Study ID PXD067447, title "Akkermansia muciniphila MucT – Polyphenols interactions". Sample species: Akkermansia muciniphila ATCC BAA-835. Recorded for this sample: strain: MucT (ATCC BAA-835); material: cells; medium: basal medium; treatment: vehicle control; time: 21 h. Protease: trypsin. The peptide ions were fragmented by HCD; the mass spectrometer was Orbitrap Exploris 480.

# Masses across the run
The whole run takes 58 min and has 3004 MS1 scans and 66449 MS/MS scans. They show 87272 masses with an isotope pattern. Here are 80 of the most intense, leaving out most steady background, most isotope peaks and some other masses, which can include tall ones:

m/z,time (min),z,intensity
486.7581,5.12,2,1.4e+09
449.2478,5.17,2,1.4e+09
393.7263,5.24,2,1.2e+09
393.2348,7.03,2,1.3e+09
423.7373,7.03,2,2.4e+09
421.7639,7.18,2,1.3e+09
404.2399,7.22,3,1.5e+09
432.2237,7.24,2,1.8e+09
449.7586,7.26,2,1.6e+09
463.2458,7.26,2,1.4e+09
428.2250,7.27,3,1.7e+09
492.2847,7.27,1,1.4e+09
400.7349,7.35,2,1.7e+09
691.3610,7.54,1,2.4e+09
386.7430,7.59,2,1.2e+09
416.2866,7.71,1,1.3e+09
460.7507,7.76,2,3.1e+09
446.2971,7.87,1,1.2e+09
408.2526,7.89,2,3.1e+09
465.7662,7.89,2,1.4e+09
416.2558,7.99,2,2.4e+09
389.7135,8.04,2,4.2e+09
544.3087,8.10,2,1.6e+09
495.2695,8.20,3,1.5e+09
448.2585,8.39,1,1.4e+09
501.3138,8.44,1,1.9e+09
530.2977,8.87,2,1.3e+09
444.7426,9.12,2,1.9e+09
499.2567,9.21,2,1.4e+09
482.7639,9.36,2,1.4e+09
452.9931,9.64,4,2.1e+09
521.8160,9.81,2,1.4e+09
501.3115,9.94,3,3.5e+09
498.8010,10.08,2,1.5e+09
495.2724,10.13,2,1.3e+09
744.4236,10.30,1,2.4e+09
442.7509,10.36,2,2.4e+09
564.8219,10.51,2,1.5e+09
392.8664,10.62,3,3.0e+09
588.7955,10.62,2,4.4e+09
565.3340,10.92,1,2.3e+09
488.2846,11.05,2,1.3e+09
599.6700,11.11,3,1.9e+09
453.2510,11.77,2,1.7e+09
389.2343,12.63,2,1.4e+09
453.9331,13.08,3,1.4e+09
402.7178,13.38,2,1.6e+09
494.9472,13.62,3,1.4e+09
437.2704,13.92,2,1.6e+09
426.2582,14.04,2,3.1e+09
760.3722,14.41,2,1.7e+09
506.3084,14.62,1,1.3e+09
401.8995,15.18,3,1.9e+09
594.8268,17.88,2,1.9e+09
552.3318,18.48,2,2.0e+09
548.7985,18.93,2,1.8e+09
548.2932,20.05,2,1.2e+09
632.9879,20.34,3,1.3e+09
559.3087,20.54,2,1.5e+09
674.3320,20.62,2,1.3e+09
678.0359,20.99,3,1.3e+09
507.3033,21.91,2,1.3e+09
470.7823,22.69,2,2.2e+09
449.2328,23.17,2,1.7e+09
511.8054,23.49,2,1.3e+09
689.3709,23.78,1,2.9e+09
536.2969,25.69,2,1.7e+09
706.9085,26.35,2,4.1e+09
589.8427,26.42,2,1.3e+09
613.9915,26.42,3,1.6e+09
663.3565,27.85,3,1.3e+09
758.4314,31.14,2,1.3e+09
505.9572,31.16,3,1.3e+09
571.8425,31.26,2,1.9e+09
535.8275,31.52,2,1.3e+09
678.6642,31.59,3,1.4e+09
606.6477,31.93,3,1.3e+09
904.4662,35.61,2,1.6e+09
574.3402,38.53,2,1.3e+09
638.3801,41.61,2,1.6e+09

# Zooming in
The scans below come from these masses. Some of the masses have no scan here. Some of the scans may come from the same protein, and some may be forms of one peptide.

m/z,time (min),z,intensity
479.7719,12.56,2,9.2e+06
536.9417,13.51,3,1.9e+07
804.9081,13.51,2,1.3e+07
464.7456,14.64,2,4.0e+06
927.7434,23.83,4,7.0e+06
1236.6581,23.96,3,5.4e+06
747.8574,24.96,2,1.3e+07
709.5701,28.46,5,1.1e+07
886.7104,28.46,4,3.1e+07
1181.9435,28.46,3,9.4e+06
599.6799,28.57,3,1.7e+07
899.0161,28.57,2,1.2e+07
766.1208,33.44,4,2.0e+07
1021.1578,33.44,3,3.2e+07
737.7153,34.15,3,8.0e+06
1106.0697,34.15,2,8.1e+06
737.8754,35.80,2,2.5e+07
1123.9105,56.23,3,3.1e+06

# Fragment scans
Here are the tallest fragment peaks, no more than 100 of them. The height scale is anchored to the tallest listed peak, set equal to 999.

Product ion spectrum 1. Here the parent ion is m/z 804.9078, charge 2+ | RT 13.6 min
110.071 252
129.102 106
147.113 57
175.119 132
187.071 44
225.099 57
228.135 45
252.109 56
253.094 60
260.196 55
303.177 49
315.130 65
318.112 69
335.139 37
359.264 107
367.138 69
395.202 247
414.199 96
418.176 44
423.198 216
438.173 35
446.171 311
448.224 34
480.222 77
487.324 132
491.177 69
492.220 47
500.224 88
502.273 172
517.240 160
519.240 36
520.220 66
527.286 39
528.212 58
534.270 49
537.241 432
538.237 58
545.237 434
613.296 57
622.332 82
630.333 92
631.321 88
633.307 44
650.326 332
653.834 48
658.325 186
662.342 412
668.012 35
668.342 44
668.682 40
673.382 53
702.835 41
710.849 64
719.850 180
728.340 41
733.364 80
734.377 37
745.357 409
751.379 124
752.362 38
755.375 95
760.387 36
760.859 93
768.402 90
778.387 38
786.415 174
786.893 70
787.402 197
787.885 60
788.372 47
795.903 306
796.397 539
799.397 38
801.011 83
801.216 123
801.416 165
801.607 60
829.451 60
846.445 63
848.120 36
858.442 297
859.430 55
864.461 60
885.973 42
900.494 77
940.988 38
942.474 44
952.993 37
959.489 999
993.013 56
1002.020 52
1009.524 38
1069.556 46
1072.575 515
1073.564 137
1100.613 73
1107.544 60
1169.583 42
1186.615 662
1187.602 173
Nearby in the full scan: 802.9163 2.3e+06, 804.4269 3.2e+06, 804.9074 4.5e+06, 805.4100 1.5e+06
Ranked matches:
* VADHNITINEAQQR (very high, 99%)
Source protein: Membrane protein insertase YidC (yidC, B2URJ4)
Peak annotations:
- 959.49: y(8)
- 1186.62: y(10)
- 796.40: p-NH3 2+
- 1072.58: y(9)
- 537.24: b(5)
- 662.34: y(11) 2+
- 745.36: y(6)
- 650.33: b(6)
- 795.90: p-H2O 2+
- 858.44: y(7)
- 110.07: H immonium
- 395.20: a(4)
- 423.20: b(4)
- 719.85: y(12) 2+
- 502.27: y(4)
- 175.12: y(1)
- 751.38: b(7)
- 755.38: y(13) 2+
- 631.32: y(5)
- 622.33: a(6)
- 733.36: b(7)-H2O
- 480.22: DHNI internal
- 367.14: DHN internal
- 520.22: b(5)-NH3
- 315.13: NEA internal
- 710.85: y(12)-H2O 2+
- 846.45: b(8)-H2O
- 864.46: b(8)
- 1107.54: b(10)
- 253.09: DH internal
- 225.10: DH-CO internal
- 252.11: HN internal
- 303.18: y(2)
- 228.14: NI internal
- 942.47: y(8)-NH3
- 187.07: AD internal
- 633.31: b(6)-NH3
- 1169.58: y(10)-NH3
- 728.34: y(6)-NH3
- 438.17: ADHN internal

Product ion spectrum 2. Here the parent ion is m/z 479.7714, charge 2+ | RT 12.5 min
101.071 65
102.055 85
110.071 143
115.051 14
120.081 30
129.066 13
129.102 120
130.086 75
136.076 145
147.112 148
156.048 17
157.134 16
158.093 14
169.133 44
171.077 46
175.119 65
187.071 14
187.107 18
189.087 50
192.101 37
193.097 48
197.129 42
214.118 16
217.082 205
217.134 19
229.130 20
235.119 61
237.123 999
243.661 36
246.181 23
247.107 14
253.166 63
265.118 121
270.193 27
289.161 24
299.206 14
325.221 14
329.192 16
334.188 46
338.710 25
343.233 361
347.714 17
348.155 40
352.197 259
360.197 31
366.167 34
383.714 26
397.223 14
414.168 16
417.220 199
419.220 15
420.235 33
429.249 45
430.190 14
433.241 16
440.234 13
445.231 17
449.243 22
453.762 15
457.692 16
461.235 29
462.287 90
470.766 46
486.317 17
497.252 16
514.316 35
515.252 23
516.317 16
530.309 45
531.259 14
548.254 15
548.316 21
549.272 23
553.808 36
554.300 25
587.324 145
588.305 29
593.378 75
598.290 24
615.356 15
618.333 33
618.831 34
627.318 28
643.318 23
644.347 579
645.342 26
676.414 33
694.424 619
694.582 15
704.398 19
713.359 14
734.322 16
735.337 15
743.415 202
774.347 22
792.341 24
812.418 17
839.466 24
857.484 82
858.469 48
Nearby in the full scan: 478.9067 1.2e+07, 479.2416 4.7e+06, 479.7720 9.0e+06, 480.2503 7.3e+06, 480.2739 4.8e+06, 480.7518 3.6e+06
Ranked matches:
* TYTLHPVK (very high, 99%)
Source protein: Membrane protein insertase YidC (yidC, B2URJ4)
Peak annotations:
- 237.12: a(2)
- 694.42: y(6)
- 343.23: y(3)
- 352.20: TLH internal
- 147.11: y(1)
- 136.08: Y immonium
- 110.07: H immonium
- 265.12: b(2)
- 129.10: y(1)-H2O
- 857.48: y(7)
- 593.38: y(5)
- 130.09: y(1)-NH3
- 235.12: HP internal
- 334.19: HPV internal
- 470.77: p-H2O 2+
- 429.25: y(7) 2+
- 169.13: PV-CO internal
- 197.13: PV internal
- 348.16: b(3)-H2O
- 366.17: b(3)
- 676.41: y(6)-H2O
- 461.24: b(4)-H2O
- 338.71: y(6)-H2O 2+
- 839.47: y(7)-H2O
- 246.18: y(2)
- 347.71: y(6) 2+
- 325.22: y(3)-H2O
- 247.11: b(2)-H2O
- 713.36: b(6)

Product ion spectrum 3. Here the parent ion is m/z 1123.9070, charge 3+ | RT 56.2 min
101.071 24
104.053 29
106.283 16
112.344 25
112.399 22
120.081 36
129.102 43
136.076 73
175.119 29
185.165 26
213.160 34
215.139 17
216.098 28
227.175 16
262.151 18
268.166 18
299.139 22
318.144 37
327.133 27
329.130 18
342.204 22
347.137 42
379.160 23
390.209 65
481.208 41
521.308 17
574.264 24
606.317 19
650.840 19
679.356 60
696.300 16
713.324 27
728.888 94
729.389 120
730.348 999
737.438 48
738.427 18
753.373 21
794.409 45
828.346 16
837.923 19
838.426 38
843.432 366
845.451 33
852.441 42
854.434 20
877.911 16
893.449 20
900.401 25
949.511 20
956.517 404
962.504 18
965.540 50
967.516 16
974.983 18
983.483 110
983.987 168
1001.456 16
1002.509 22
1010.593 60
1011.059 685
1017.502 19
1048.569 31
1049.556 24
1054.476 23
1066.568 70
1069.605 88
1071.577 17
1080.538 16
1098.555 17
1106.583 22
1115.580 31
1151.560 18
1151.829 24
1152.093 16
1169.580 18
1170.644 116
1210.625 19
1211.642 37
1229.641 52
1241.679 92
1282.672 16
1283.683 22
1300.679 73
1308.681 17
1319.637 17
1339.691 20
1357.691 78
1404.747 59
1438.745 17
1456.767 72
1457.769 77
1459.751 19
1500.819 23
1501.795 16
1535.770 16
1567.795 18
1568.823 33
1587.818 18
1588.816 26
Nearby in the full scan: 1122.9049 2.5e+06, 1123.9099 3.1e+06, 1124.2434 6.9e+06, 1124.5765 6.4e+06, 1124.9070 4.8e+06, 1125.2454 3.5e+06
Ranked matches:
* VLEGPLQDLTYAGVMSQYYATILLPQDQSR (very high, 99%)
Source protein: Membrane protein insertase YidC (yidC, B2URJ4)
Peak annotations:
- 730.35: y(6)
- 956.52: y(8)
- 843.43: y(7)
- 1170.64: y(10)
- 1241.68: y(11)
- 1069.61: y(9)
- 1357.69: b(13)
- 1457.77: b(14) isotope
- 1300.68: b(12)
- 136.08: Y immonium
- 1456.77: b(14)
- 1066.57: b(10)
- 390.21: y(3)
- 1404.75: y(12)
- 1229.64: b(11)
- 965.54: b(9)
- 852.44: b(8)
- 347.14: MSQ internal
- 1211.64: b(11)-H2O
- 213.16: b(2)
- 1048.57: b(10)-H2O
- 175.12: y(1)
- 104.05: M immonium
- 216.10: SQ internal
- 713.32: y(6)-NH3
- 327.13: YY internal
- 1588.82: b(15) isotope
- 185.17: a(2)
- 1049.56: b(10)-NH3
- 101.07: Q immonium
- 379.16: SQY internal
- 342.20: b(3)
- 299.14: YY-CO internal
- 1283.68: b(12)-H2O isotope
- 1339.69: b(13)-H2O
- 1567.80: y(13)
- 329.13: MSQ-H2O internal
- 1587.82: b(15)
- 268.17: GPL internal
- 262.15: y(2)
- 215.14: LT internal
- 1438.75: b(14)-H2O
- 1282.67: b(12)-H2O
- 227.18: IL internal

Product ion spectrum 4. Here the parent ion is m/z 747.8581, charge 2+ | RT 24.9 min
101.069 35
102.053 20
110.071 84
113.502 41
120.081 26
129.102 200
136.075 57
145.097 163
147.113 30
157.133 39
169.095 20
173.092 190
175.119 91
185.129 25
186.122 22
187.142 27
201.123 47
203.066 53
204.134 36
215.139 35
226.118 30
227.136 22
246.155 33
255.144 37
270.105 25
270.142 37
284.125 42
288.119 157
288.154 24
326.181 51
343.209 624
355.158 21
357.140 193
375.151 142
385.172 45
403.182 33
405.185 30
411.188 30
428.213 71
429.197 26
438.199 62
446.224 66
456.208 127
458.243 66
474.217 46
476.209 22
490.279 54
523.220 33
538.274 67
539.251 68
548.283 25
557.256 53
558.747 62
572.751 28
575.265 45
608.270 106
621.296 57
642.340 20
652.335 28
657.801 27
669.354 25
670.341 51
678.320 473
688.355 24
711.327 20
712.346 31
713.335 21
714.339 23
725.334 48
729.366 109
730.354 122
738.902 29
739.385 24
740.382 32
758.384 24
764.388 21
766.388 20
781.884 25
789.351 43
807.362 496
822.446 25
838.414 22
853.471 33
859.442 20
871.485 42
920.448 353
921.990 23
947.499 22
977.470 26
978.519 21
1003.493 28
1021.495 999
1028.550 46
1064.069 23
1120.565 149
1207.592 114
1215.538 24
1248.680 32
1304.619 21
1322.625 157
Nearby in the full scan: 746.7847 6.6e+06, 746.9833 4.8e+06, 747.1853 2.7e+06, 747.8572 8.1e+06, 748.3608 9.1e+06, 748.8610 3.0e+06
Ranked matches:
* TADSVTLEGYDPAR (very high, 99%)
Source protein: Membrane protein insertase YidC (yidC, B2URJ4)
Peak annotations:
- 1021.50: y(9)
- 343.21: y(3)
- 807.36: y(7)
- 678.32: y(6)
- 920.45: y(8)
- 357.14: b(4)-H2O
- 173.09: b(2)
- 145.10: a(2)
- 288.12: b(3)
- 1322.63: y(12)
- 1120.57: y(10)
- 375.15: b(4)
- 456.21: b(5)-H2O
- 1207.59: y(11)
- 175.12: y(1)
- 446.22: a(5)
- 621.30: y(5)
- 136.08: Y immonium
- 557.26: b(6)-H2O
- 203.07: DS internal
- 326.18: y(3)-NH3
- 670.34: b(7)-H2O
- 201.12: VT internal
- 474.22: b(5)
- 575.27: b(6)
- 789.35: y(7)-H2O
- 284.13: DPA internal
- 215.14: TL internal
- 246.16: y(2)
- 403.18: DSVT internal
- 1003.49: y(9)-H2O
- 270.11: b(3)-H2O
- 688.36: b(7)
- 288.15: SVT internal
- 1304.62: y(12)-H2O
- 102.05: E immonium

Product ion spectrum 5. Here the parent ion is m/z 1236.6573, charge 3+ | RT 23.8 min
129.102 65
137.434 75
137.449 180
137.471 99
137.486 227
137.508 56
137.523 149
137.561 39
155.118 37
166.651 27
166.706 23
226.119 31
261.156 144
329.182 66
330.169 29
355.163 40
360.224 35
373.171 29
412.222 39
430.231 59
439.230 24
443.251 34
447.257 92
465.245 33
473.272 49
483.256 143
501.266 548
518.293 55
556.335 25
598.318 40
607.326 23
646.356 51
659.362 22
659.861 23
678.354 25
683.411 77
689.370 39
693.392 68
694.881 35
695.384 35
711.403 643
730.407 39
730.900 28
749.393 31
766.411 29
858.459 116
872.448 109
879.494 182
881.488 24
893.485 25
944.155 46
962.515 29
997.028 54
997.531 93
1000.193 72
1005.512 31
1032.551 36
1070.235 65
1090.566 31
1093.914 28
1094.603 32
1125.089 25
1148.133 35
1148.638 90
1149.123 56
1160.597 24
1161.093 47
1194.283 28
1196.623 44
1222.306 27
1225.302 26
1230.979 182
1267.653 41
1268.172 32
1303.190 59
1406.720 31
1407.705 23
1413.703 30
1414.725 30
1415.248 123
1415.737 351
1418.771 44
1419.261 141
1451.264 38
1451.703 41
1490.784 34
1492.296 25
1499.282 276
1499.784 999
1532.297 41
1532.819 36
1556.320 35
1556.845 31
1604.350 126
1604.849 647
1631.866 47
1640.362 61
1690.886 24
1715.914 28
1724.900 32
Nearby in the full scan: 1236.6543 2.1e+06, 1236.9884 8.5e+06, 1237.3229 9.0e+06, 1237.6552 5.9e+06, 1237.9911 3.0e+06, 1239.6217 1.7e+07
Ranked matches:
* KAETAPIPAPQAAAAAANAPVAGVRPGAGTSAPEQASVNK (high, 90%)
Source protein: Membrane protein insertase YidC (yidC, B2URJ4)
Peak annotations:
- 711.40: b(7)
- 501.27: b(5)
- 1499.28: y(33) 2+
- 879.49: b(9)
- 1230.98: p-NH3 3+
- 261.16: y(2)
- 483.26: b(5)-H2O
- 1419.26: b(32) 2+ isotope
- 1604.35: y(35) 2+
- 1415.25: y(31) 2+
- 858.46: b(19) 2+
- 872.45: y(8)
- 997.53: y(21) 2+ isotope
- 447.26: y(4)
- 1148.64: b(25) 2+ isotope
- 683.41: a(7)
- 693.39: b(7)-H2O
- 329.18: b(3)
- 129.10: y(1)-H2O
- 430.23: b(4)
- 518.29: y(5)
- 997.03: y(21) 2+
- 646.36: y(6)
- 473.27: a(5)
- 1161.09: y(25) 2+ isotope
- 1418.77: b(32) 2+
- 598.32: b(6)
- 355.16: PEQ internal
- 730.41: b(16) 2+
- 412.22: b(4)-H2O
- 1032.55: y(22) 2+
- 695.38: b(15) 2+ isotope
- 360.22: y(3)
- 694.88: b(15) 2+
- 1148.13: b(25) 2+
- 1490.78: y(33)-NH3 2+
- 465.25: PAPQA internal
- 1406.72: y(31)-NH3 2+
- 226.12: PQ internal
- 1413.70: y(15)
- 373.17: AETA internal
- 1715.91: b(19)
- 1125.09: y(24) 2+
- 439.23: PQAAA internal
- 1160.60: y(25) 2+
- 659.86: b(14) 2+ isotope
- 659.36: b(14) 2+

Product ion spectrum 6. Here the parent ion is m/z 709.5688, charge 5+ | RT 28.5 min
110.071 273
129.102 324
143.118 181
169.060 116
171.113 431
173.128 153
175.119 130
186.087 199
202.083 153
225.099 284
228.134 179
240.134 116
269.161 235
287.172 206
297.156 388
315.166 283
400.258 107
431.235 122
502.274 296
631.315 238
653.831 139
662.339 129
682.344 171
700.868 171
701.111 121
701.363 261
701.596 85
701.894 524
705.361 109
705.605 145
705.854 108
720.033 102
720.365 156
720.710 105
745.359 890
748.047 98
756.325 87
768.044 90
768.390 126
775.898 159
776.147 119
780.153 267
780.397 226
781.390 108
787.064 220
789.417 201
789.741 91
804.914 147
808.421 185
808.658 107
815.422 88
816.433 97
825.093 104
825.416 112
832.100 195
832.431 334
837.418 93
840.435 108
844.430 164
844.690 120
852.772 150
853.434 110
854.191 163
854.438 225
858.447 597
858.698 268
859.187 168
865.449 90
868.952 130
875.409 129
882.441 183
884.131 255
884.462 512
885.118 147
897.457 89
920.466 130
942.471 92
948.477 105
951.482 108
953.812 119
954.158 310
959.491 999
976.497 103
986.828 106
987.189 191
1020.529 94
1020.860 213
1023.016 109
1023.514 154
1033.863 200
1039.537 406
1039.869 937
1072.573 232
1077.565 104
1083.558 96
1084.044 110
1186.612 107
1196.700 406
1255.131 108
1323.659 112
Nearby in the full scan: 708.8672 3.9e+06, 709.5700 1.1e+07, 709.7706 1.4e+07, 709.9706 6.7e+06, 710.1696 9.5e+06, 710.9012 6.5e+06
Against scan 1, the neutral mass is about 1935.01 Da heavier. Recurring here: that scan's y(4), y(5), y(6), y(7), y(8), y(9), y(10) and y(11) 2+.
Ranked matches:
* IGGSIGTVTLHNDIVDSQKVADHNITINEAQQR (very high, 99%)
Source protein: Membrane protein insertase YidC (yidC, B2URJ4)
Peak annotations:
- 959.49: y(8)
- 1039.87: y(28) 3+ isotope
- 745.36: y(6)
- 858.45: y(7)
- 171.11: b(2)
- 1039.54: y(28) 3+
- 297.16: b(4)-H2O
- 502.27: y(4)
- 315.17: b(4)
- 110.07: H immonium
- 631.32: y(5)
- 1072.57: y(9)
- 1020.86: y(27) 3+ isotope
- 287.17: a(4)
- 882.44: y(23) 3+
- 143.12: a(2)
- 228.13: b(3)
- 202.08: GGS internal
- 804.91: y(14) 2+
- 653.83: y(11)-NH3 2+
- 175.12: y(1)
- 868.95: y(15) 2+
- 662.34: y(11) 2+
- 431.24: y(3)
- 953.81: y(25) 3+
- 1323.66: y(11)
- 840.44: b(17) 2+
- 1186.61: y(10)
- 986.83: y(26) 3+
- 976.50: y(17) 2+
- 1083.56: y(19) 2+
- 1020.53: y(27) 3+
- 942.47: y(8)-NH3

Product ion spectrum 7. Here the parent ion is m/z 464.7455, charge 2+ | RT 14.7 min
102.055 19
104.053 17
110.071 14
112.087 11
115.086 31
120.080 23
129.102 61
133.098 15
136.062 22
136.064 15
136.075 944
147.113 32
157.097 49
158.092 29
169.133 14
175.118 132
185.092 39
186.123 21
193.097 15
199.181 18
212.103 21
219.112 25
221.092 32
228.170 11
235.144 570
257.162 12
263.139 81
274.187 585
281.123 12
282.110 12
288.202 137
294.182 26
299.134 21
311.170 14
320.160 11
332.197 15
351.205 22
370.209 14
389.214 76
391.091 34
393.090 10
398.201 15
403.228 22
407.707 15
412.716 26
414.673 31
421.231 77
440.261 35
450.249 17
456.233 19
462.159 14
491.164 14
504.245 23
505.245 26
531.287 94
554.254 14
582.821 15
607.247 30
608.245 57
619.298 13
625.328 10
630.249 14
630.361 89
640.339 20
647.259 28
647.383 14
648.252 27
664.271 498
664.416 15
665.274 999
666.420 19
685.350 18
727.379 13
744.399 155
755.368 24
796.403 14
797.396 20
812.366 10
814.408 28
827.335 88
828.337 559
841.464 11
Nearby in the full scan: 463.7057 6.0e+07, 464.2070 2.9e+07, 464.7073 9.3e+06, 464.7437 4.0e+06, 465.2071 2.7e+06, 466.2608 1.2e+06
Ranked matches:
* SPNVQDLR (high, 90%)
Source protein: Membrane protein insertase YidC (yidC, B2URJ4)
Peak annotations:
- 744.40: y(6)
- 288.20: y(2)
- 175.12: y(1)
- 531.29: y(4)
- 630.36: y(5)
- 421.23: y(7) 2+
- 157.10: a(2)
- 185.09: b(2)
- 158.09: y(1)-NH3
- 412.72: y(7)-NH3 2+
- 403.23: y(3)
- 299.13: b(3)
- 456.23: p-NH3 2+
- 398.20: b(4)
- 370.21: a(4)
- 727.38: y(6)-NH3
- 281.12: b(3)-H2O
- 282.11: b(3)-NH3
- 112.09: R-NH3 immonium
Apparently also in the isolation window: VYGCDDVR [z=2] - b(2) 263.14, y(2) 274.19, b(3) 320.16, y(3) 389.21, y(5) 607.25, y(6) 664.27, y(7) 827.34

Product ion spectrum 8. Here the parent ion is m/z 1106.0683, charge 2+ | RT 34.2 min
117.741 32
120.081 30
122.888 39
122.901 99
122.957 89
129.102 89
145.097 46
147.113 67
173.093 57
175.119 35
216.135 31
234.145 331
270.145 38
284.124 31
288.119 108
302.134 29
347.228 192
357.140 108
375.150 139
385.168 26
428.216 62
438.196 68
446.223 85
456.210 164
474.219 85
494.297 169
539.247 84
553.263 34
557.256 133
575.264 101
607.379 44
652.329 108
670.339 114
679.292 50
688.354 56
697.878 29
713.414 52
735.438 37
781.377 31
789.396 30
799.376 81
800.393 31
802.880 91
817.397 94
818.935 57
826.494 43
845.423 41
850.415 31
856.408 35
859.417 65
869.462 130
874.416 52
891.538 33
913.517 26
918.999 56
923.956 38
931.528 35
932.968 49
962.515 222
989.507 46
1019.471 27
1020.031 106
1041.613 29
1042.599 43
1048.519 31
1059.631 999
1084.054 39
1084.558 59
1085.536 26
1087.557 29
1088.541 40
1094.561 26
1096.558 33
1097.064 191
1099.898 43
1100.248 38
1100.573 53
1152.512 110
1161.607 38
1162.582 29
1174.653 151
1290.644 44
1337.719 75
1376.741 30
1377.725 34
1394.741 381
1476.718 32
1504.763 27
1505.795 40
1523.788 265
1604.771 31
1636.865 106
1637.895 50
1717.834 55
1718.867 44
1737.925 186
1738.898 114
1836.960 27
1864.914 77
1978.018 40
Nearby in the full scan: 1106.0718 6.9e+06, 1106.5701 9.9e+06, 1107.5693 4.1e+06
Against scan 4, the neutral mass is about 716.42 Da heavier. Shared peaks include that scan's b(2), b(3), b(4), b(5), b(6) and b(7). Moved by the same mass: that scan's y(1) to 891.54 (y(7) here), y(3) to 1059.63 (y(9) here), y(5) to 1337.72 (y(11) here), y(6) to 1394.74 (y(12) here), y(7) to 1523.79 (y(13) here).
Ranked matches:
* TADSVTLEGYDPARQLFISK (very high, 99%)
Source protein: Membrane protein insertase YidC (yidC, B2URJ4)
Peak annotations:
- 1059.63: y(9)
- 1394.74: y(12)
- 234.15: y(2)
- 1523.79: y(13)
- 962.52: y(17) 2+
- 347.23: y(3)
- 1097.06: p-H2O 2+
- 1737.93: y(15)
- 494.30: y(4)
- 456.21: b(5)-H2O
- 1174.65: y(10)
- 375.15: b(4)
- 557.26: b(6)-H2O
- 869.46: y(15) 2+
- 670.34: b(7)-H2O
- 1152.51: b(11)
- 357.14: b(4)-H2O
- 288.12: b(3)
- 1020.03: y(18) 2+
- 1636.87: y(14)
- 575.26: b(6)
- 817.40: b(8)
- 802.88: b(15) 2+
- 129.10: y(1)-H2O
- 474.22: b(5)
- 446.22: a(5)
- 799.38: b(8)-H2O
- 1864.91: b(17)
- 1337.72: y(11)
- 147.11: y(1)
- 859.42: b(16) 2+
- 173.09: b(2)
- 818.94: y(14) 2+
- 688.35: b(7)
- 919.00: y(16) 2+
- 1717.83: b(16)
- 713.41: PARQLF internal
- 874.42: b(9)
- 932.97: b(17) 2+
- 989.51: b(18) 2+
- 145.10: a(2)
- 607.38: y(5)
- 1042.60: y(9)-NH3
- 1978.02: b(18)
- 1505.80: y(13)-H2O
- 923.96: b(17)-H2O 2+
- 735.44: y(6)
- 856.41: b(9)-H2O
- 1377.73: y(12)-NH3
- 891.54: y(7)
- 1476.72: b(14)
- 216.14: y(2)-H2O
- 850.42: b(16)-H2O 2+
- 284.12: DPA internal
- 1604.77: b(15)
- 120.08: F immonium
- 1376.74: y(12)-H2O
- 789.40: a(8)
- 1041.61: y(9)-H2O
- 302.13: DSV internal
- 697.88: y(12) 2+
- 1019.47: b(10)-H2O
- 1836.96: y(16)

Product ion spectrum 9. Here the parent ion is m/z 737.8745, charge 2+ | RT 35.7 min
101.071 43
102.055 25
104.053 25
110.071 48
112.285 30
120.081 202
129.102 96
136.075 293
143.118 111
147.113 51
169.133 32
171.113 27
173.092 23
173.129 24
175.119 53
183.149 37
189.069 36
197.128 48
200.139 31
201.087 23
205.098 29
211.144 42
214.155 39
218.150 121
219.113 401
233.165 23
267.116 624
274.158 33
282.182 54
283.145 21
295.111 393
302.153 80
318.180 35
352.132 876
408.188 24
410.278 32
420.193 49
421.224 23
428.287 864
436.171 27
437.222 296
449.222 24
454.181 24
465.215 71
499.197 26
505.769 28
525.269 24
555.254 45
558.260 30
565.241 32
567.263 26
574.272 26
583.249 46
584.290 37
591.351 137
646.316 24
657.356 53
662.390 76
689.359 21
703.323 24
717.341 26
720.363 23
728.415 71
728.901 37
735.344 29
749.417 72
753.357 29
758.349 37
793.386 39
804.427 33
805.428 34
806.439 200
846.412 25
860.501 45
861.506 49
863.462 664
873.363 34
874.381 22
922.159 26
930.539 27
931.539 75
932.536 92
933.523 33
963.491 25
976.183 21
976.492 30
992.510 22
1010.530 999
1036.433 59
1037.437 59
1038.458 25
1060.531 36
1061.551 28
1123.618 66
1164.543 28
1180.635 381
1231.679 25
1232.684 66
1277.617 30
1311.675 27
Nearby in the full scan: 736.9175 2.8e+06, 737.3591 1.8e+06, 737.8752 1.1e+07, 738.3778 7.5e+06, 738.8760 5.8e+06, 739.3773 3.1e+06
Ranked matches:
* YMGIFGGSAYPIAK (very high, 99%)
Source protein: Membrane protein insertase YidC (yidC, B2URJ4)
Peak annotations:
- 1010.53: y(10)
- 352.13: b(3)
- 428.29: y(4)
- 863.46: y(9)
- 267.12: a(2)
- 295.11: b(2)
- 1180.64: y(12)
- 437.22: a(4)
- 136.08: Y immonium
- 120.08: F immonium
- 806.44: y(8)
- 591.35: y(5)
- 218.15: y(2)
- 143.12: GI-CO internal
- 129.10: y(1)-H2O
- 302.15: MGI internal
- 662.39: y(6)
- 749.42: y(7)
- 465.22: b(4)
- 1123.62: y(11)
- 282.18: PIA internal
- 147.11: y(1)
- 211.14: PI internal
- 183.15: PI-CO internal
- 189.07: MG internal
- 318.18: GIF internal
- 410.28: y(4)-H2O
- 200.14: y(2)-H2O
- 205.10: FG internal
- 505.77: y(10) 2+
- 171.11: GI internal
- 1311.68: y(13)
- 104.05: M immonium
- 449.22: MGIF internal
- 992.51: y(10)-H2O
Apparently also in the isolation window: KGESLAAFQQIYDAEYGYR [z=3] - y(1) 175.12, b(7) 657.36, y(6) 758.35, b(8) 804.43, y(8) 1036.43

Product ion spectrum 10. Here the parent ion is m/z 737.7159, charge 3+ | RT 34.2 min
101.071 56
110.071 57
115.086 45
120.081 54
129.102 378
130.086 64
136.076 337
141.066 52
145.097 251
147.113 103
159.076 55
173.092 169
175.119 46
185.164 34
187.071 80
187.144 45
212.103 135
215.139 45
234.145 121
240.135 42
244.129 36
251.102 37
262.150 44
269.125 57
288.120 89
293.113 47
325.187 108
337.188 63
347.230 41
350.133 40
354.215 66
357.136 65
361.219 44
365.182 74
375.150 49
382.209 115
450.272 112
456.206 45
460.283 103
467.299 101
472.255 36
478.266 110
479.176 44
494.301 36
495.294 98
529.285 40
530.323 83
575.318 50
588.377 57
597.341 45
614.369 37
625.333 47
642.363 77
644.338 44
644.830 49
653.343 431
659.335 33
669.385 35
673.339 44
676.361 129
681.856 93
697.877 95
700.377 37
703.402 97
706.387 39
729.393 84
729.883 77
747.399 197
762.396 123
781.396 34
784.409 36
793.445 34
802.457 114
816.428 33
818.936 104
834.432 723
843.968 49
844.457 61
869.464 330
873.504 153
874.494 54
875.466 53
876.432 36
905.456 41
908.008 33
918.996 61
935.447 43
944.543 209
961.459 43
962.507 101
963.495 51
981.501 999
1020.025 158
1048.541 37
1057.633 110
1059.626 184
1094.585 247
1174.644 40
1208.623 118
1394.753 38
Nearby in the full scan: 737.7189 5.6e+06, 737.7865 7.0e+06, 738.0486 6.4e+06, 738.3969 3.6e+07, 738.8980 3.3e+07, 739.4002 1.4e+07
Same neutral mass as scan 8, in a different charge state and at about the same time. Shared peaks include scan 8's y(10), y(12), y(12) 2+, y(14) 2+, y(15) 2+, y(16) 2+, y(17) 2+ and y(18) 2+.
Ranked matches:
* TADSVTLEGYDPARQLFISK (very high, 99%)
Source protein: Membrane protein insertase YidC (yidC, B2URJ4)
Peak annotations:
- 129.10: y(1)-H2O
- 136.08: Y immonium
- 869.46: y(15) 2+
- 145.10: a(2)
- 1059.63: y(9)
- 173.09: b(2)
- 1020.03: y(18) 2+
- 762.40: y(13) 2+
- 234.15: y(2)
- 818.94: y(14) 2+
- 147.11: y(1)
- 962.51: y(17) 2+
- 697.88: y(12) 2+
- 288.12: b(3)
- 530.32: y(9) 2+
- 357.14: b(4)-H2O
- 130.09: y(1)-NH3
- 919.00: y(16) 2+
- 101.07: Q immonium
- 120.08: F immonium
- 375.15: b(4)
- 456.21: b(5)-H2O
- 347.23: y(3)
- 1174.64: y(10)
- 350.13: EGY internal
- 1394.75: y(12)
- 494.30: y(4)
Apparently also in the isolation window: LGPNLFSATDVVSR [z=2] - y(1) 175.12, y(2) 262.15, y(3) 361.22, b(4) 382.21, b(5) 495.29, y(5) 575.32, b(6) 642.36, y(6) 676.36, b(7) 729.39, y(7) 747.40, y(8) 834.43, y(9) 981.50, y(10) 1094.59, y(11) 1208.62

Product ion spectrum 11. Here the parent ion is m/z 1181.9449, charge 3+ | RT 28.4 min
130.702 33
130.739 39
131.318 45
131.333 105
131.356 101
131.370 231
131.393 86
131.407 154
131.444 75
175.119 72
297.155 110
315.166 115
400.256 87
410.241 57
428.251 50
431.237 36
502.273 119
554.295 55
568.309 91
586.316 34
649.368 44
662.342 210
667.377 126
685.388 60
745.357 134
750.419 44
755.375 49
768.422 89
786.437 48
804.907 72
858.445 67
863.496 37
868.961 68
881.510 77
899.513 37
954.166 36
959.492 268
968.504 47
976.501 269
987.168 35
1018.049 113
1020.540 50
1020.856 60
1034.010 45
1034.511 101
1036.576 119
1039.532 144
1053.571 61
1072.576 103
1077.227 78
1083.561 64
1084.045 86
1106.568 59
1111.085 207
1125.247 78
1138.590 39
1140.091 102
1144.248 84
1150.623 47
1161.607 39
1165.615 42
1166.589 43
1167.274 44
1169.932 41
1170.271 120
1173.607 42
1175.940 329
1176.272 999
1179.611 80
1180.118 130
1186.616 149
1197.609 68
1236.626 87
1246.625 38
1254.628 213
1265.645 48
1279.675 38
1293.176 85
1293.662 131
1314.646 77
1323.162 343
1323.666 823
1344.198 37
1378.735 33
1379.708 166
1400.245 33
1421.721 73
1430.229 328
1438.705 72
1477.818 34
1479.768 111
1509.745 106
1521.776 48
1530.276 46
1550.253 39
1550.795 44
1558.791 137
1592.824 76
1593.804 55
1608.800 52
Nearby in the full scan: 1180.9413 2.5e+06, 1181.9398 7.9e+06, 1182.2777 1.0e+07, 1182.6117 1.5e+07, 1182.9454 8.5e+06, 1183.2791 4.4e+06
The same neutral mass as scan 6, at another charge and at about the same time. Shared peaks include scan 6's y(9), y(10), y(11), y(11) 2+, y(14) 2+, y(15) 2+, y(17) 2+ and y(19) 2+.
Ranked matches:
* IGGSIGTVTLHNDIVDSQKVADHNITINEAQQR (very high, 99%)
Source protein: Membrane protein insertase YidC (yidC, B2URJ4)
Peak annotations:
- 1176.27: p-NH3 3+
- 1323.67: y(11)
- 1323.16: y(23) 2+
- 1175.94: p-H2O 3+
- 1430.23: y(25) 2+
- 976.50: y(17) 2+
- 959.49: y(8)
- 1254.63: y(22) 2+
- 662.34: y(11) 2+
- 1111.09: b(22) 2+
- 1379.71: y(24) 2+
- 1186.62: y(10)
- 1558.79: y(28) 2+
- 745.36: y(6)
- 1180.12: b(23) 2+ isotope
- 667.38: b(8)-H2O
- 1036.58: b(11)
- 502.27: y(4)
- 315.17: b(4)
- 1018.05: b(20) 2+
- 1479.77: y(26) 2+
- 297.16: b(4)-H2O
- 1509.75: y(13)
- 1072.58: y(9)
- 1140.09: y(20) 2+
- 1034.51: y(18) 2+ isotope
- 568.31: b(7)-H2O
- 768.42: b(9)-H2O
- 1236.63: b(24) 2+
- 400.26: a(5)
- 1293.18: b(25) 2+
- 1144.25: y(32) 3+
- 1179.61: b(23) 2+
- 1125.25: y(31) 3+
- 1314.65: y(23)-NH3 2+
- 881.51: b(10)-H2O
- 1592.82: b(16)
- 1421.72: y(25)-NH3 2+
- 1438.71: y(12)
- 175.12: y(1)
- 804.91: y(14) 2+
- 1197.61: y(21) 2+
- 868.96: y(15) 2+
- 858.45: y(7)
- 1083.56: y(19) 2+
- 1053.57: b(21) 2+
- 685.39: b(8)
- 410.24: b(5)-H2O
- 1608.80: y(14)
- 428.25: b(5)
- 755.38: y(13) 2+
- 786.44: b(9)
- 1521.78: b(29) 2+
- 1265.65: b(13)
- 968.50: b(19) 2+
- 1150.62: b(12)
- 1530.28: y(27) 2+
- 1034.01: y(18) 2+
- 1550.25: y(28)-NH3 2+
- 899.51: b(10)
- 431.24: y(3)
- 586.32: b(7)
- 1477.82: b(15)
- 1400.25: b(27) 2+
- 1378.74: b(14)

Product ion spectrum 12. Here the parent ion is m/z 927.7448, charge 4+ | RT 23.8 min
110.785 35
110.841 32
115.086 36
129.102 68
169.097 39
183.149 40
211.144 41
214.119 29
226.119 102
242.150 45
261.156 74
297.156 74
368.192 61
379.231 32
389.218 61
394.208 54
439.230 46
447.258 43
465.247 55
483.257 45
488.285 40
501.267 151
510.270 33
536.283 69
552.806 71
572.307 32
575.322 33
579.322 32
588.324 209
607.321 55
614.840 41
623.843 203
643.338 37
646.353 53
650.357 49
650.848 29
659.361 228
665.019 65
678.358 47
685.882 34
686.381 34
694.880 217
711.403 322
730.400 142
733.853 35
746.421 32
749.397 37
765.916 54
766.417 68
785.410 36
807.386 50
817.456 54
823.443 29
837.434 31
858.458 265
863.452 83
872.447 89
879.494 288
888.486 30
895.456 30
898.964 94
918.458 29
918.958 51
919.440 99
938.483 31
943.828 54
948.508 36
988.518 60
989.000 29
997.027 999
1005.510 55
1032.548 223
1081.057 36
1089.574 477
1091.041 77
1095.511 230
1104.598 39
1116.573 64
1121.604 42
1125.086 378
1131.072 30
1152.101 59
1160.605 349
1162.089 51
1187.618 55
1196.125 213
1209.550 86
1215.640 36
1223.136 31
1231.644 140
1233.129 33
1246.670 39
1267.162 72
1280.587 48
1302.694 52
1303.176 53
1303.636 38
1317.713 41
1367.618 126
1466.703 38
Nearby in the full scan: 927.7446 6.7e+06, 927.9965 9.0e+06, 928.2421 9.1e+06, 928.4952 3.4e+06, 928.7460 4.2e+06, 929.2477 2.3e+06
The same neutral mass as scan 5, in a different charge state and at about the same time. Shared peaks include that scan's y(2), y(4), y(6), y(8), y(21) 2+, y(22) 2+, y(24) 2+ and y(25) 2+.
Ranked matches:
* KAETAPIPAPQAAAAAANAPVAGVRPGAGTSAPEQASVNK (very high, 99%)
Source protein: Membrane protein insertase YidC (yidC, B2URJ4)
Peak annotations:
- 997.03: y(21) 2+
- 1089.57: y(23) 2+
- 1125.09: y(24) 2+
- 1160.61: y(25) 2+
- 711.40: b(7)
- 879.49: b(9)
- 858.46: b(19) 2+
- 659.36: b(14) 2+
- 1032.55: y(22) 2+
- 694.88: b(15) 2+
- 1196.13: y(26) 2+
- 588.32: b(12) 2+
- 623.84: b(13) 2+
- 501.27: b(5)
- 730.40: b(16) 2+
- 1231.64: y(27) 2+
- 226.12: PQ internal
- 898.96: y(19) 2+
- 872.45: y(8)
- 863.45: y(18) 2+
- 261.16: y(2)
- 297.16: APQ internal
- 1267.16: y(28) 2+
- 552.81: b(11) 2+
- 536.28: PAPQAA internal
- 766.42: b(17) 2+ isotope
- 129.10: y(1)-H2O
- 665.02: y(21) 3+
- 1116.57: y(24)-NH3 2+
- 368.19: APQA internal
- 988.52: y(21)-NH3 2+
- 1152.10: y(25)-NH3 2+
- 1187.62: y(26)-NH3 2+
- 465.25: PAPQA internal
- 765.92: b(17) 2+
- 943.83: y(31) 3+
- 394.21: PAPQ internal
- 646.35: y(6)
- 650.36: b(14)-H2O 2+
- 439.23: PQAAA internal
- 483.26: b(5)-H2O
- 447.26: y(4)
- 1317.71: b(14)
- 211.14: PI internal
- 614.84: b(13)-H2O 2+
- 183.15: PI-CO internal
- 169.10: AP internal
- 1246.67: b(13)
- 1104.60: b(11)
- 1081.06: y(23)-NH3 2+
- 785.41: y(16) 2+
- 948.51: y(20) 2+
- 686.38: b(15)-H2O 2+ isotope
- 685.88: b(15)-H2O 2+
- 510.27: PQAAAA internal
- 379.23: APIP internal
- 579.32: b(12)-H2O 2+
- 1223.14: y(27)-NH3 2+
- 650.85: b(14)-NH3 2+
- 214.12: VN internal

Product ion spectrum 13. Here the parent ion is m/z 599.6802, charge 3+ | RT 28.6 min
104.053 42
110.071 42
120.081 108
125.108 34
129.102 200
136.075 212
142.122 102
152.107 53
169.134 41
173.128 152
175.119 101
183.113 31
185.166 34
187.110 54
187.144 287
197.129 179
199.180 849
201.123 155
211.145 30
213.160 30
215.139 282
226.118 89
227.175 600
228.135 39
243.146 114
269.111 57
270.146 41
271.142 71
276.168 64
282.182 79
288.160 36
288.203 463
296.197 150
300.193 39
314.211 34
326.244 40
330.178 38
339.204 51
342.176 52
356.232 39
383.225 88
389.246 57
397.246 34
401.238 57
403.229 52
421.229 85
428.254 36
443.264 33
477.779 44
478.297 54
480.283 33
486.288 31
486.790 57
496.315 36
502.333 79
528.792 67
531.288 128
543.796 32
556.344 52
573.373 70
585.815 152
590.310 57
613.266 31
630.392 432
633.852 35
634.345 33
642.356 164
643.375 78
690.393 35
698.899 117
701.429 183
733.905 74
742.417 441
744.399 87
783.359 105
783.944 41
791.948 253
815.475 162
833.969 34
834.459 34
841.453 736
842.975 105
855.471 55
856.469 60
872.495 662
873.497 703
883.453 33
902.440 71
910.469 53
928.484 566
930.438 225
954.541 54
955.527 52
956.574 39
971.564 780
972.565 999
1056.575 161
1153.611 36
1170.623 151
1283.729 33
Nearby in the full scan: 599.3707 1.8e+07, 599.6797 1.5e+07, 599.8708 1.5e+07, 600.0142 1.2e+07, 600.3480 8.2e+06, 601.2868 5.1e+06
Against scan 7, this peptide measures about 868.54 Da heavier. Shared peaks include that scan's y(1), y(2), y(3), y(4), y(6) and y(7) 2+.
Ranked matches:
* LTVSLLNKSPNVQDLR (very high, 99%)
Source protein: Membrane protein insertase YidC (yidC, B2URJ4)
Peak annotations:
- 841.45: y(7)
- 928.48: y(8)
- 288.20: y(2)
- 742.42: y(13) 2+
- 187.14: a(2)
- 215.14: b(2)
- 791.95: y(14) 2+
- 197.13: b(2)-H2O
- 642.36: y(11) 2+
- 1056.58: y(9)
- 585.82: y(10) 2+
- 1170.62: y(10)
- 296.20: b(3)-H2O
- 531.29: y(4)
- 698.90: y(12) 2+
- 175.12: y(1)
- 383.23: b(4)-H2O
- 744.40: y(6)
- 421.23: y(7) 2+
- 282.18: VSL-H2O internal
- 733.91: y(13)-NH3 2+
- 528.79: y(9) 2+
- 401.24: b(4)
- 910.47: y(8)-H2O
- 342.18: NVQ internal
- 403.23: y(3)
- 356.23: LNK internal
- 956.57: b(9)
- 300.19: VSL internal
- 330.18: NKS internal
- 496.32: b(5)-H2O
- 314.21: b(3)
- 443.26: LNKS internal
Apparently also in the isolation window: LIVGNAGALITR [z=2] - b(2) 227.18, y(2) 276.17, b(3) 326.24, y(4) 502.33, y(5) 573.37, y(6) 630.39, y(7) 701.43, y(8) 815.48, y(9) 872.50, y(10) 971.56

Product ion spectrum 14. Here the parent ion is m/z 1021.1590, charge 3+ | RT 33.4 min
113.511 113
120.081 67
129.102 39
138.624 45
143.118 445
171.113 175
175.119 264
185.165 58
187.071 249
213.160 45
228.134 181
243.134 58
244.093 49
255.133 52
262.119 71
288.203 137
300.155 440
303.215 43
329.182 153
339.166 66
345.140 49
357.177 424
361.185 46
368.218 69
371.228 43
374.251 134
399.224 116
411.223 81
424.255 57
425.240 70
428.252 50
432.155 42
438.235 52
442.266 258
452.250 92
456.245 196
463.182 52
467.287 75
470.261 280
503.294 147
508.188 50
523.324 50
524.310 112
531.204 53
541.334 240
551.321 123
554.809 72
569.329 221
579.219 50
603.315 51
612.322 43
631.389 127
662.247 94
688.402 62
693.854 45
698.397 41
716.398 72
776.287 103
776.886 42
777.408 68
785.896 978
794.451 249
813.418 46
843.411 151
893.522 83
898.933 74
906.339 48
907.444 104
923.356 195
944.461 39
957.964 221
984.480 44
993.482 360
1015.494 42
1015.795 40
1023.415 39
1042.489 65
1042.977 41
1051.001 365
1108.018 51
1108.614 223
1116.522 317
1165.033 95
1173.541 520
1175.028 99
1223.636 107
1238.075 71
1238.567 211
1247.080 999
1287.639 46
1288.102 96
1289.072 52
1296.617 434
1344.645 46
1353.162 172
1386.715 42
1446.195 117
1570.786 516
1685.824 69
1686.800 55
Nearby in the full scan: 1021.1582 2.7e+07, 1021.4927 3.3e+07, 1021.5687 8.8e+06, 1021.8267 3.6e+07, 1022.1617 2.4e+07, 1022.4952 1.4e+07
Ranked matches:
* GIGELVFNMDATQDPSYDNTVYKEAKR (very high, 99%)
Source protein: Membrane protein insertase YidC (yidC, B2URJ4)
Peak annotations:
- 1247.08: y(21) 2+
- 785.90: y(13) 2+
- 1173.54: y(20) 2+
- 1570.79: y(13)
- 143.12: a(2)
- 300.16: IGE internal
- 1296.62: y(22) 2+
- 357.18: b(4)
- 1051.00: y(18) 2+
- 993.48: y(17) 2+
- 1116.52: y(19) 2+
- 470.26: b(5)
- 175.12: y(1)
- 442.27: a(5)
- 794.45: y(6)
- 187.07: GE internal
- 541.33: a(6)
- 1108.61: y(9)
- 569.33: b(6)
- 957.96: y(16) 2+
- 1238.57: y(21)-NH3 2+
- 228.13: b(3)
- 171.11: b(2)
- 329.18: a(4)
- 843.41: y(14) 2+
- 503.29: y(4)
- 374.25: y(3)
- 631.39: y(5)
- 551.32: b(6)-H2O
- 399.22: GELV internal
- 1223.64: y(10)
- 907.44: y(15) 2+
- 1288.10: y(22)-NH3 2+
- 1165.03: y(20)-NH3 2+
- 452.25: b(5)-H2O
- 893.52: y(7)
- 898.93: y(15)-NH3 2+
- 716.40: b(7)
- 554.81: y(9) 2+
- 262.12: FN internal
- 1238.08: y(21)-H2O 2+
- 1685.82: y(14)
- 120.08: F immonium
- 339.17: b(4)-H2O
- 1042.49: y(18)-NH3 2+
- 688.40: a(7)
- 243.13: EL internal
- 185.17: LV-CO internal
- 463.18: DPSY internal
- 603.32: y(10)-H2O 2+
- 508.19: FNMD internal
- 345.14: TQD internal
- 244.09: QD internal
- 813.42: b(8)-NH3
- 1344.65: y(23)-NH3 2+
- 361.19: VFN internal
- 213.16: LV internal
- 693.85: y(11) 2+
- 984.48: y(17)-H2O 2+
- 612.32: y(10) 2+
- 303.22: y(2)
- 776.89: y(13)-H2O 2+
- 432.16: NMDA internal
- 944.46: b(9)-NH3

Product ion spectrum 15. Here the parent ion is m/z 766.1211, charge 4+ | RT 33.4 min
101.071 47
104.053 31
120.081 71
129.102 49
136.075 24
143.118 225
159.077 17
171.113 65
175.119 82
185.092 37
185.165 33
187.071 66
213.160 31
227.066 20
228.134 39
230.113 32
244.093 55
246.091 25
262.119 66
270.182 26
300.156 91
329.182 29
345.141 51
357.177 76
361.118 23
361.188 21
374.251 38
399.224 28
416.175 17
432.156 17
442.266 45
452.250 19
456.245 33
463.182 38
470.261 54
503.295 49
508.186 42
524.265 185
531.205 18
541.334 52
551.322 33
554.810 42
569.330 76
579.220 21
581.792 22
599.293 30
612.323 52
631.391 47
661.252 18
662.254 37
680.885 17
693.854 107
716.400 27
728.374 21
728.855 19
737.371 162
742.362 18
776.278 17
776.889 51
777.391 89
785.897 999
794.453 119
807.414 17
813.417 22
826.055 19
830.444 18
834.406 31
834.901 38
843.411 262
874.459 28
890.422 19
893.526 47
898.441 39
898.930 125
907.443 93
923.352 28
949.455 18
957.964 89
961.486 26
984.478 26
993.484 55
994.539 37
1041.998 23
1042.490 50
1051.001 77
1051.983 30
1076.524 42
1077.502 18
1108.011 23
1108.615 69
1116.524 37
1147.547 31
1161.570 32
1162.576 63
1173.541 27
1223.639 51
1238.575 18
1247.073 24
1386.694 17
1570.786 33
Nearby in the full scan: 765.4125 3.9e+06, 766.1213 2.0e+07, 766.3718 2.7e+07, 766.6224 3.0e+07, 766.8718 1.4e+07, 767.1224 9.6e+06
Same neutral mass as scan 14, at another charge and at about the same time. Shared peaks include that scan's y(14) 2+, y(15) 2+, y(16) 2+, y(17) 2+, y(18) 2+, y(19) 2+, y(20) 2+ and y(21) 2+.
Ranked matches:
* GIGELVFNMDATQDPSYDNTVYKEAKR (very high, 99%)
Source protein: Membrane protein insertase YidC (yidC, B2URJ4)
Peak annotations:
- 785.90: y(13) 2+
- 843.41: y(14) 2+
- 143.12: a(2)
- 524.27: y(13) 3+
- 737.37: y(12) 2+
- 898.93: y(15)-NH3 2+
- 794.45: y(6)
- 693.85: y(11) 2+
- 907.44: y(15) 2+
- 300.16: IGE internal
- 957.96: y(16) 2+
- 777.39: y(13)-NH3 2+
- 175.12: y(1)
- 1051.00: y(18) 2+
- 569.33: b(6)
- 357.18: b(4)
- 120.08: F immonium
- 1108.62: y(9)
- 187.07: GE internal
- 262.12: FN internal
- 171.11: b(2)
- 993.48: y(17) 2+
- 244.09: QD internal
- 470.26: b(5)
- 541.33: a(6)
- 612.32: y(10) 2+
- 776.89: y(13)-H2O 2+
- 345.14: TQD internal
- 1223.64: y(10)
- 1042.49: y(18)-NH3 2+
- 503.30: y(4)
- 101.07: Q immonium
- 893.53: y(7)
- 631.39: y(5)
- 442.27: a(5)
- 508.19: FNMD internal
- 554.81: y(9) 2+
- 228.13: b(3)
- 898.44: y(15)-H2O 2+
- 463.18: DPSY internal
- 834.90: y(14)-NH3 2+
- 374.25: y(3)
- 185.09: PS internal
- 1116.52: y(19) 2+
- 185.17: LV-CO internal
- 551.32: b(6)-H2O
- 1570.79: y(13)
- 230.11: TQ internal
- 834.41: y(14)-H2O 2+
- 213.16: LV internal
- 1147.55: b(11)
- 104.05: M immonium
- 329.18: a(4)
- 399.22: GELV internal
- 716.40: b(7)
- 1173.54: y(20) 2+
- 961.49: b(9)
- 984.48: y(17)-H2O 2+
- 246.09: NM internal
- 136.08: Y immonium
- 1247.07: y(21) 2+
- 1108.01: y(19)-NH3 2+
- 361.12: NMD internal
- 1042.00: y(18)-H2O 2+
- 813.42: b(8)-NH3
- 361.19: VFN internal
- 452.25: b(5)-H2O
- 728.86: y(12)-NH3 2+
- 949.46: y(16)-NH3 2+
- 830.44: b(8)
- 416.18: DATQ internal
- 1386.69: y(11)
- 159.08: GE-CO internal
- 432.16: NMDA internal

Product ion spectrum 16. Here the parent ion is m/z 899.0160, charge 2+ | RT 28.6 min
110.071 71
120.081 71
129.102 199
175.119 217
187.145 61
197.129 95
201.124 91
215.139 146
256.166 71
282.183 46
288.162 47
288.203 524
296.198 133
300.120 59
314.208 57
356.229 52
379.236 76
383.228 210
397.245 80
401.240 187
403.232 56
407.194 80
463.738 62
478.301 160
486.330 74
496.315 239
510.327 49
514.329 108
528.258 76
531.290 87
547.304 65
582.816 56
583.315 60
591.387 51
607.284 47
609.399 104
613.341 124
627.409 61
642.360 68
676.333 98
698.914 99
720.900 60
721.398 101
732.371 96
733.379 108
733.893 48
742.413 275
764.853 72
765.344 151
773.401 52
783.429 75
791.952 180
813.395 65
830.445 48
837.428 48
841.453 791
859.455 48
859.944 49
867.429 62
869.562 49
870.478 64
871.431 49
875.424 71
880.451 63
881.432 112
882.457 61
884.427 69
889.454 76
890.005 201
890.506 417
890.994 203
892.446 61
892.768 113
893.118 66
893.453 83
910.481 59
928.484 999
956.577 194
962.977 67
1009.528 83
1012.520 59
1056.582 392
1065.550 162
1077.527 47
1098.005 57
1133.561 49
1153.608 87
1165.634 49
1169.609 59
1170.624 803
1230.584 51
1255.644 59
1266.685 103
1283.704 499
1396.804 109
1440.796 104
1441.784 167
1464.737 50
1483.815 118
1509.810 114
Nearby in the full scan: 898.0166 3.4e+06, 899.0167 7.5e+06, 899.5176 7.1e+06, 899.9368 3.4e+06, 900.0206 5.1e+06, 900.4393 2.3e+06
Same neutral mass as scan 13, at another charge and at about the same time. The peaks in common include that scan's y(4), y(7), y(8), y(9), y(10), y(11) 2+, y(13) 2+ and y(14) 2+.
Ranked matches:
* LTVSLLNKSPNVQDLR (very high, 99%)
Source protein: Membrane protein insertase YidC (yidC, B2URJ4)
Peak annotations:
- 928.48: y(8)
- 1170.62: y(10)
- 841.45: y(7)
- 288.20: y(2)
- 1283.70: y(11)
- 890.51: p-NH3 2+
- 1056.58: y(9)
- 742.41: y(13) 2+
- 496.32: b(5)-H2O
- 175.12: y(1)
- 383.23: b(4)-H2O
- 890.01: p-H2O 2+
- 956.58: b(9)
- 401.24: b(4)
- 791.95: y(14) 2+
- 215.14: b(2)
- 296.20: b(3)-H2O
- 613.34: y(5)-NH3
- 1483.82: y(13)
- 1509.81: b(14)
- 1396.80: y(12)
- 514.33: b(5)
- 609.40: b(6)-H2O
- 1266.69: y(11)-NH3
- 197.13: b(2)-H2O
- 201.12: TV internal
- 531.29: y(4)
- 1153.61: y(10)-NH3
- 783.43: y(14)-NH3 2+
- 486.33: a(5)
- 642.36: y(11) 2+
- 187.15: a(2)
- 627.41: b(6)
- 910.48: y(8)-H2O
- 314.21: b(3)
- 403.23: y(3)
- 356.23: LNK internal
- 733.89: y(13)-NH3 2+

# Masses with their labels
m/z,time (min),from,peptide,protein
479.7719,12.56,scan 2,TYTLHPVK,yidC
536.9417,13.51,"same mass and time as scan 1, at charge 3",VADHNITINEAQQR,yidC
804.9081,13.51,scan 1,VADHNITINEAQQR,yidC
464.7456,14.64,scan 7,SPNVQDLR,yidC
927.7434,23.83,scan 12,KAETAPIPAPQAAAAAANAPVAGVRPGAGTSAPEQASVNK,yidC
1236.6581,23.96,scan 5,KAETAPIPAPQAAAAAANAPVAGVRPGAGTSAPEQASVNK,yidC
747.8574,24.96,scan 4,TADSVTLEGYDPAR,yidC
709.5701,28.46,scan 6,IGGSIGTVTLHNDIVDSQKVADHNITINEAQQR,yidC
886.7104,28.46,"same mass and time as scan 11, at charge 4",IGGSIGTVTLHNDIVDSQKVADHNITINEAQQR,yidC
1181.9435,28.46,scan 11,IGGSIGTVTLHNDIVDSQKVADHNITINEAQQR,yidC
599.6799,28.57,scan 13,LTVSLLNKSPNVQDLR,yidC
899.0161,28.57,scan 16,LTVSLLNKSPNVQDLR,yidC
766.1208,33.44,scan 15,GIGELVFNMDATQDPSYDNTVYKEAKR,yidC
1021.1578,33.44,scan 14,GIGELVFNMDATQDPSYDNTVYKEAKR,yidC
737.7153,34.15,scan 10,TADSVTLEGYDPARQLFISK,yidC
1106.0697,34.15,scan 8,TADSVTLEGYDPARQLFISK,yidC
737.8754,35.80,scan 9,YMGIFGGSAYPIAK,yidC
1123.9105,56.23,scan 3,VLEGPLQDLTYAGVMSQYYATILLPQDQSR,yidC

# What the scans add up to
- Scans 1, 2, 3, 4, 5, 6, 7, 8, 9, 10, 11, 12, 13, 14, 15 and 16: 11 peptides of Membrane protein insertase YidC (yidC, B2URJ4). These scans cover residues 27-66, 99-186, 202-231 and 269-298 of its 628 residues.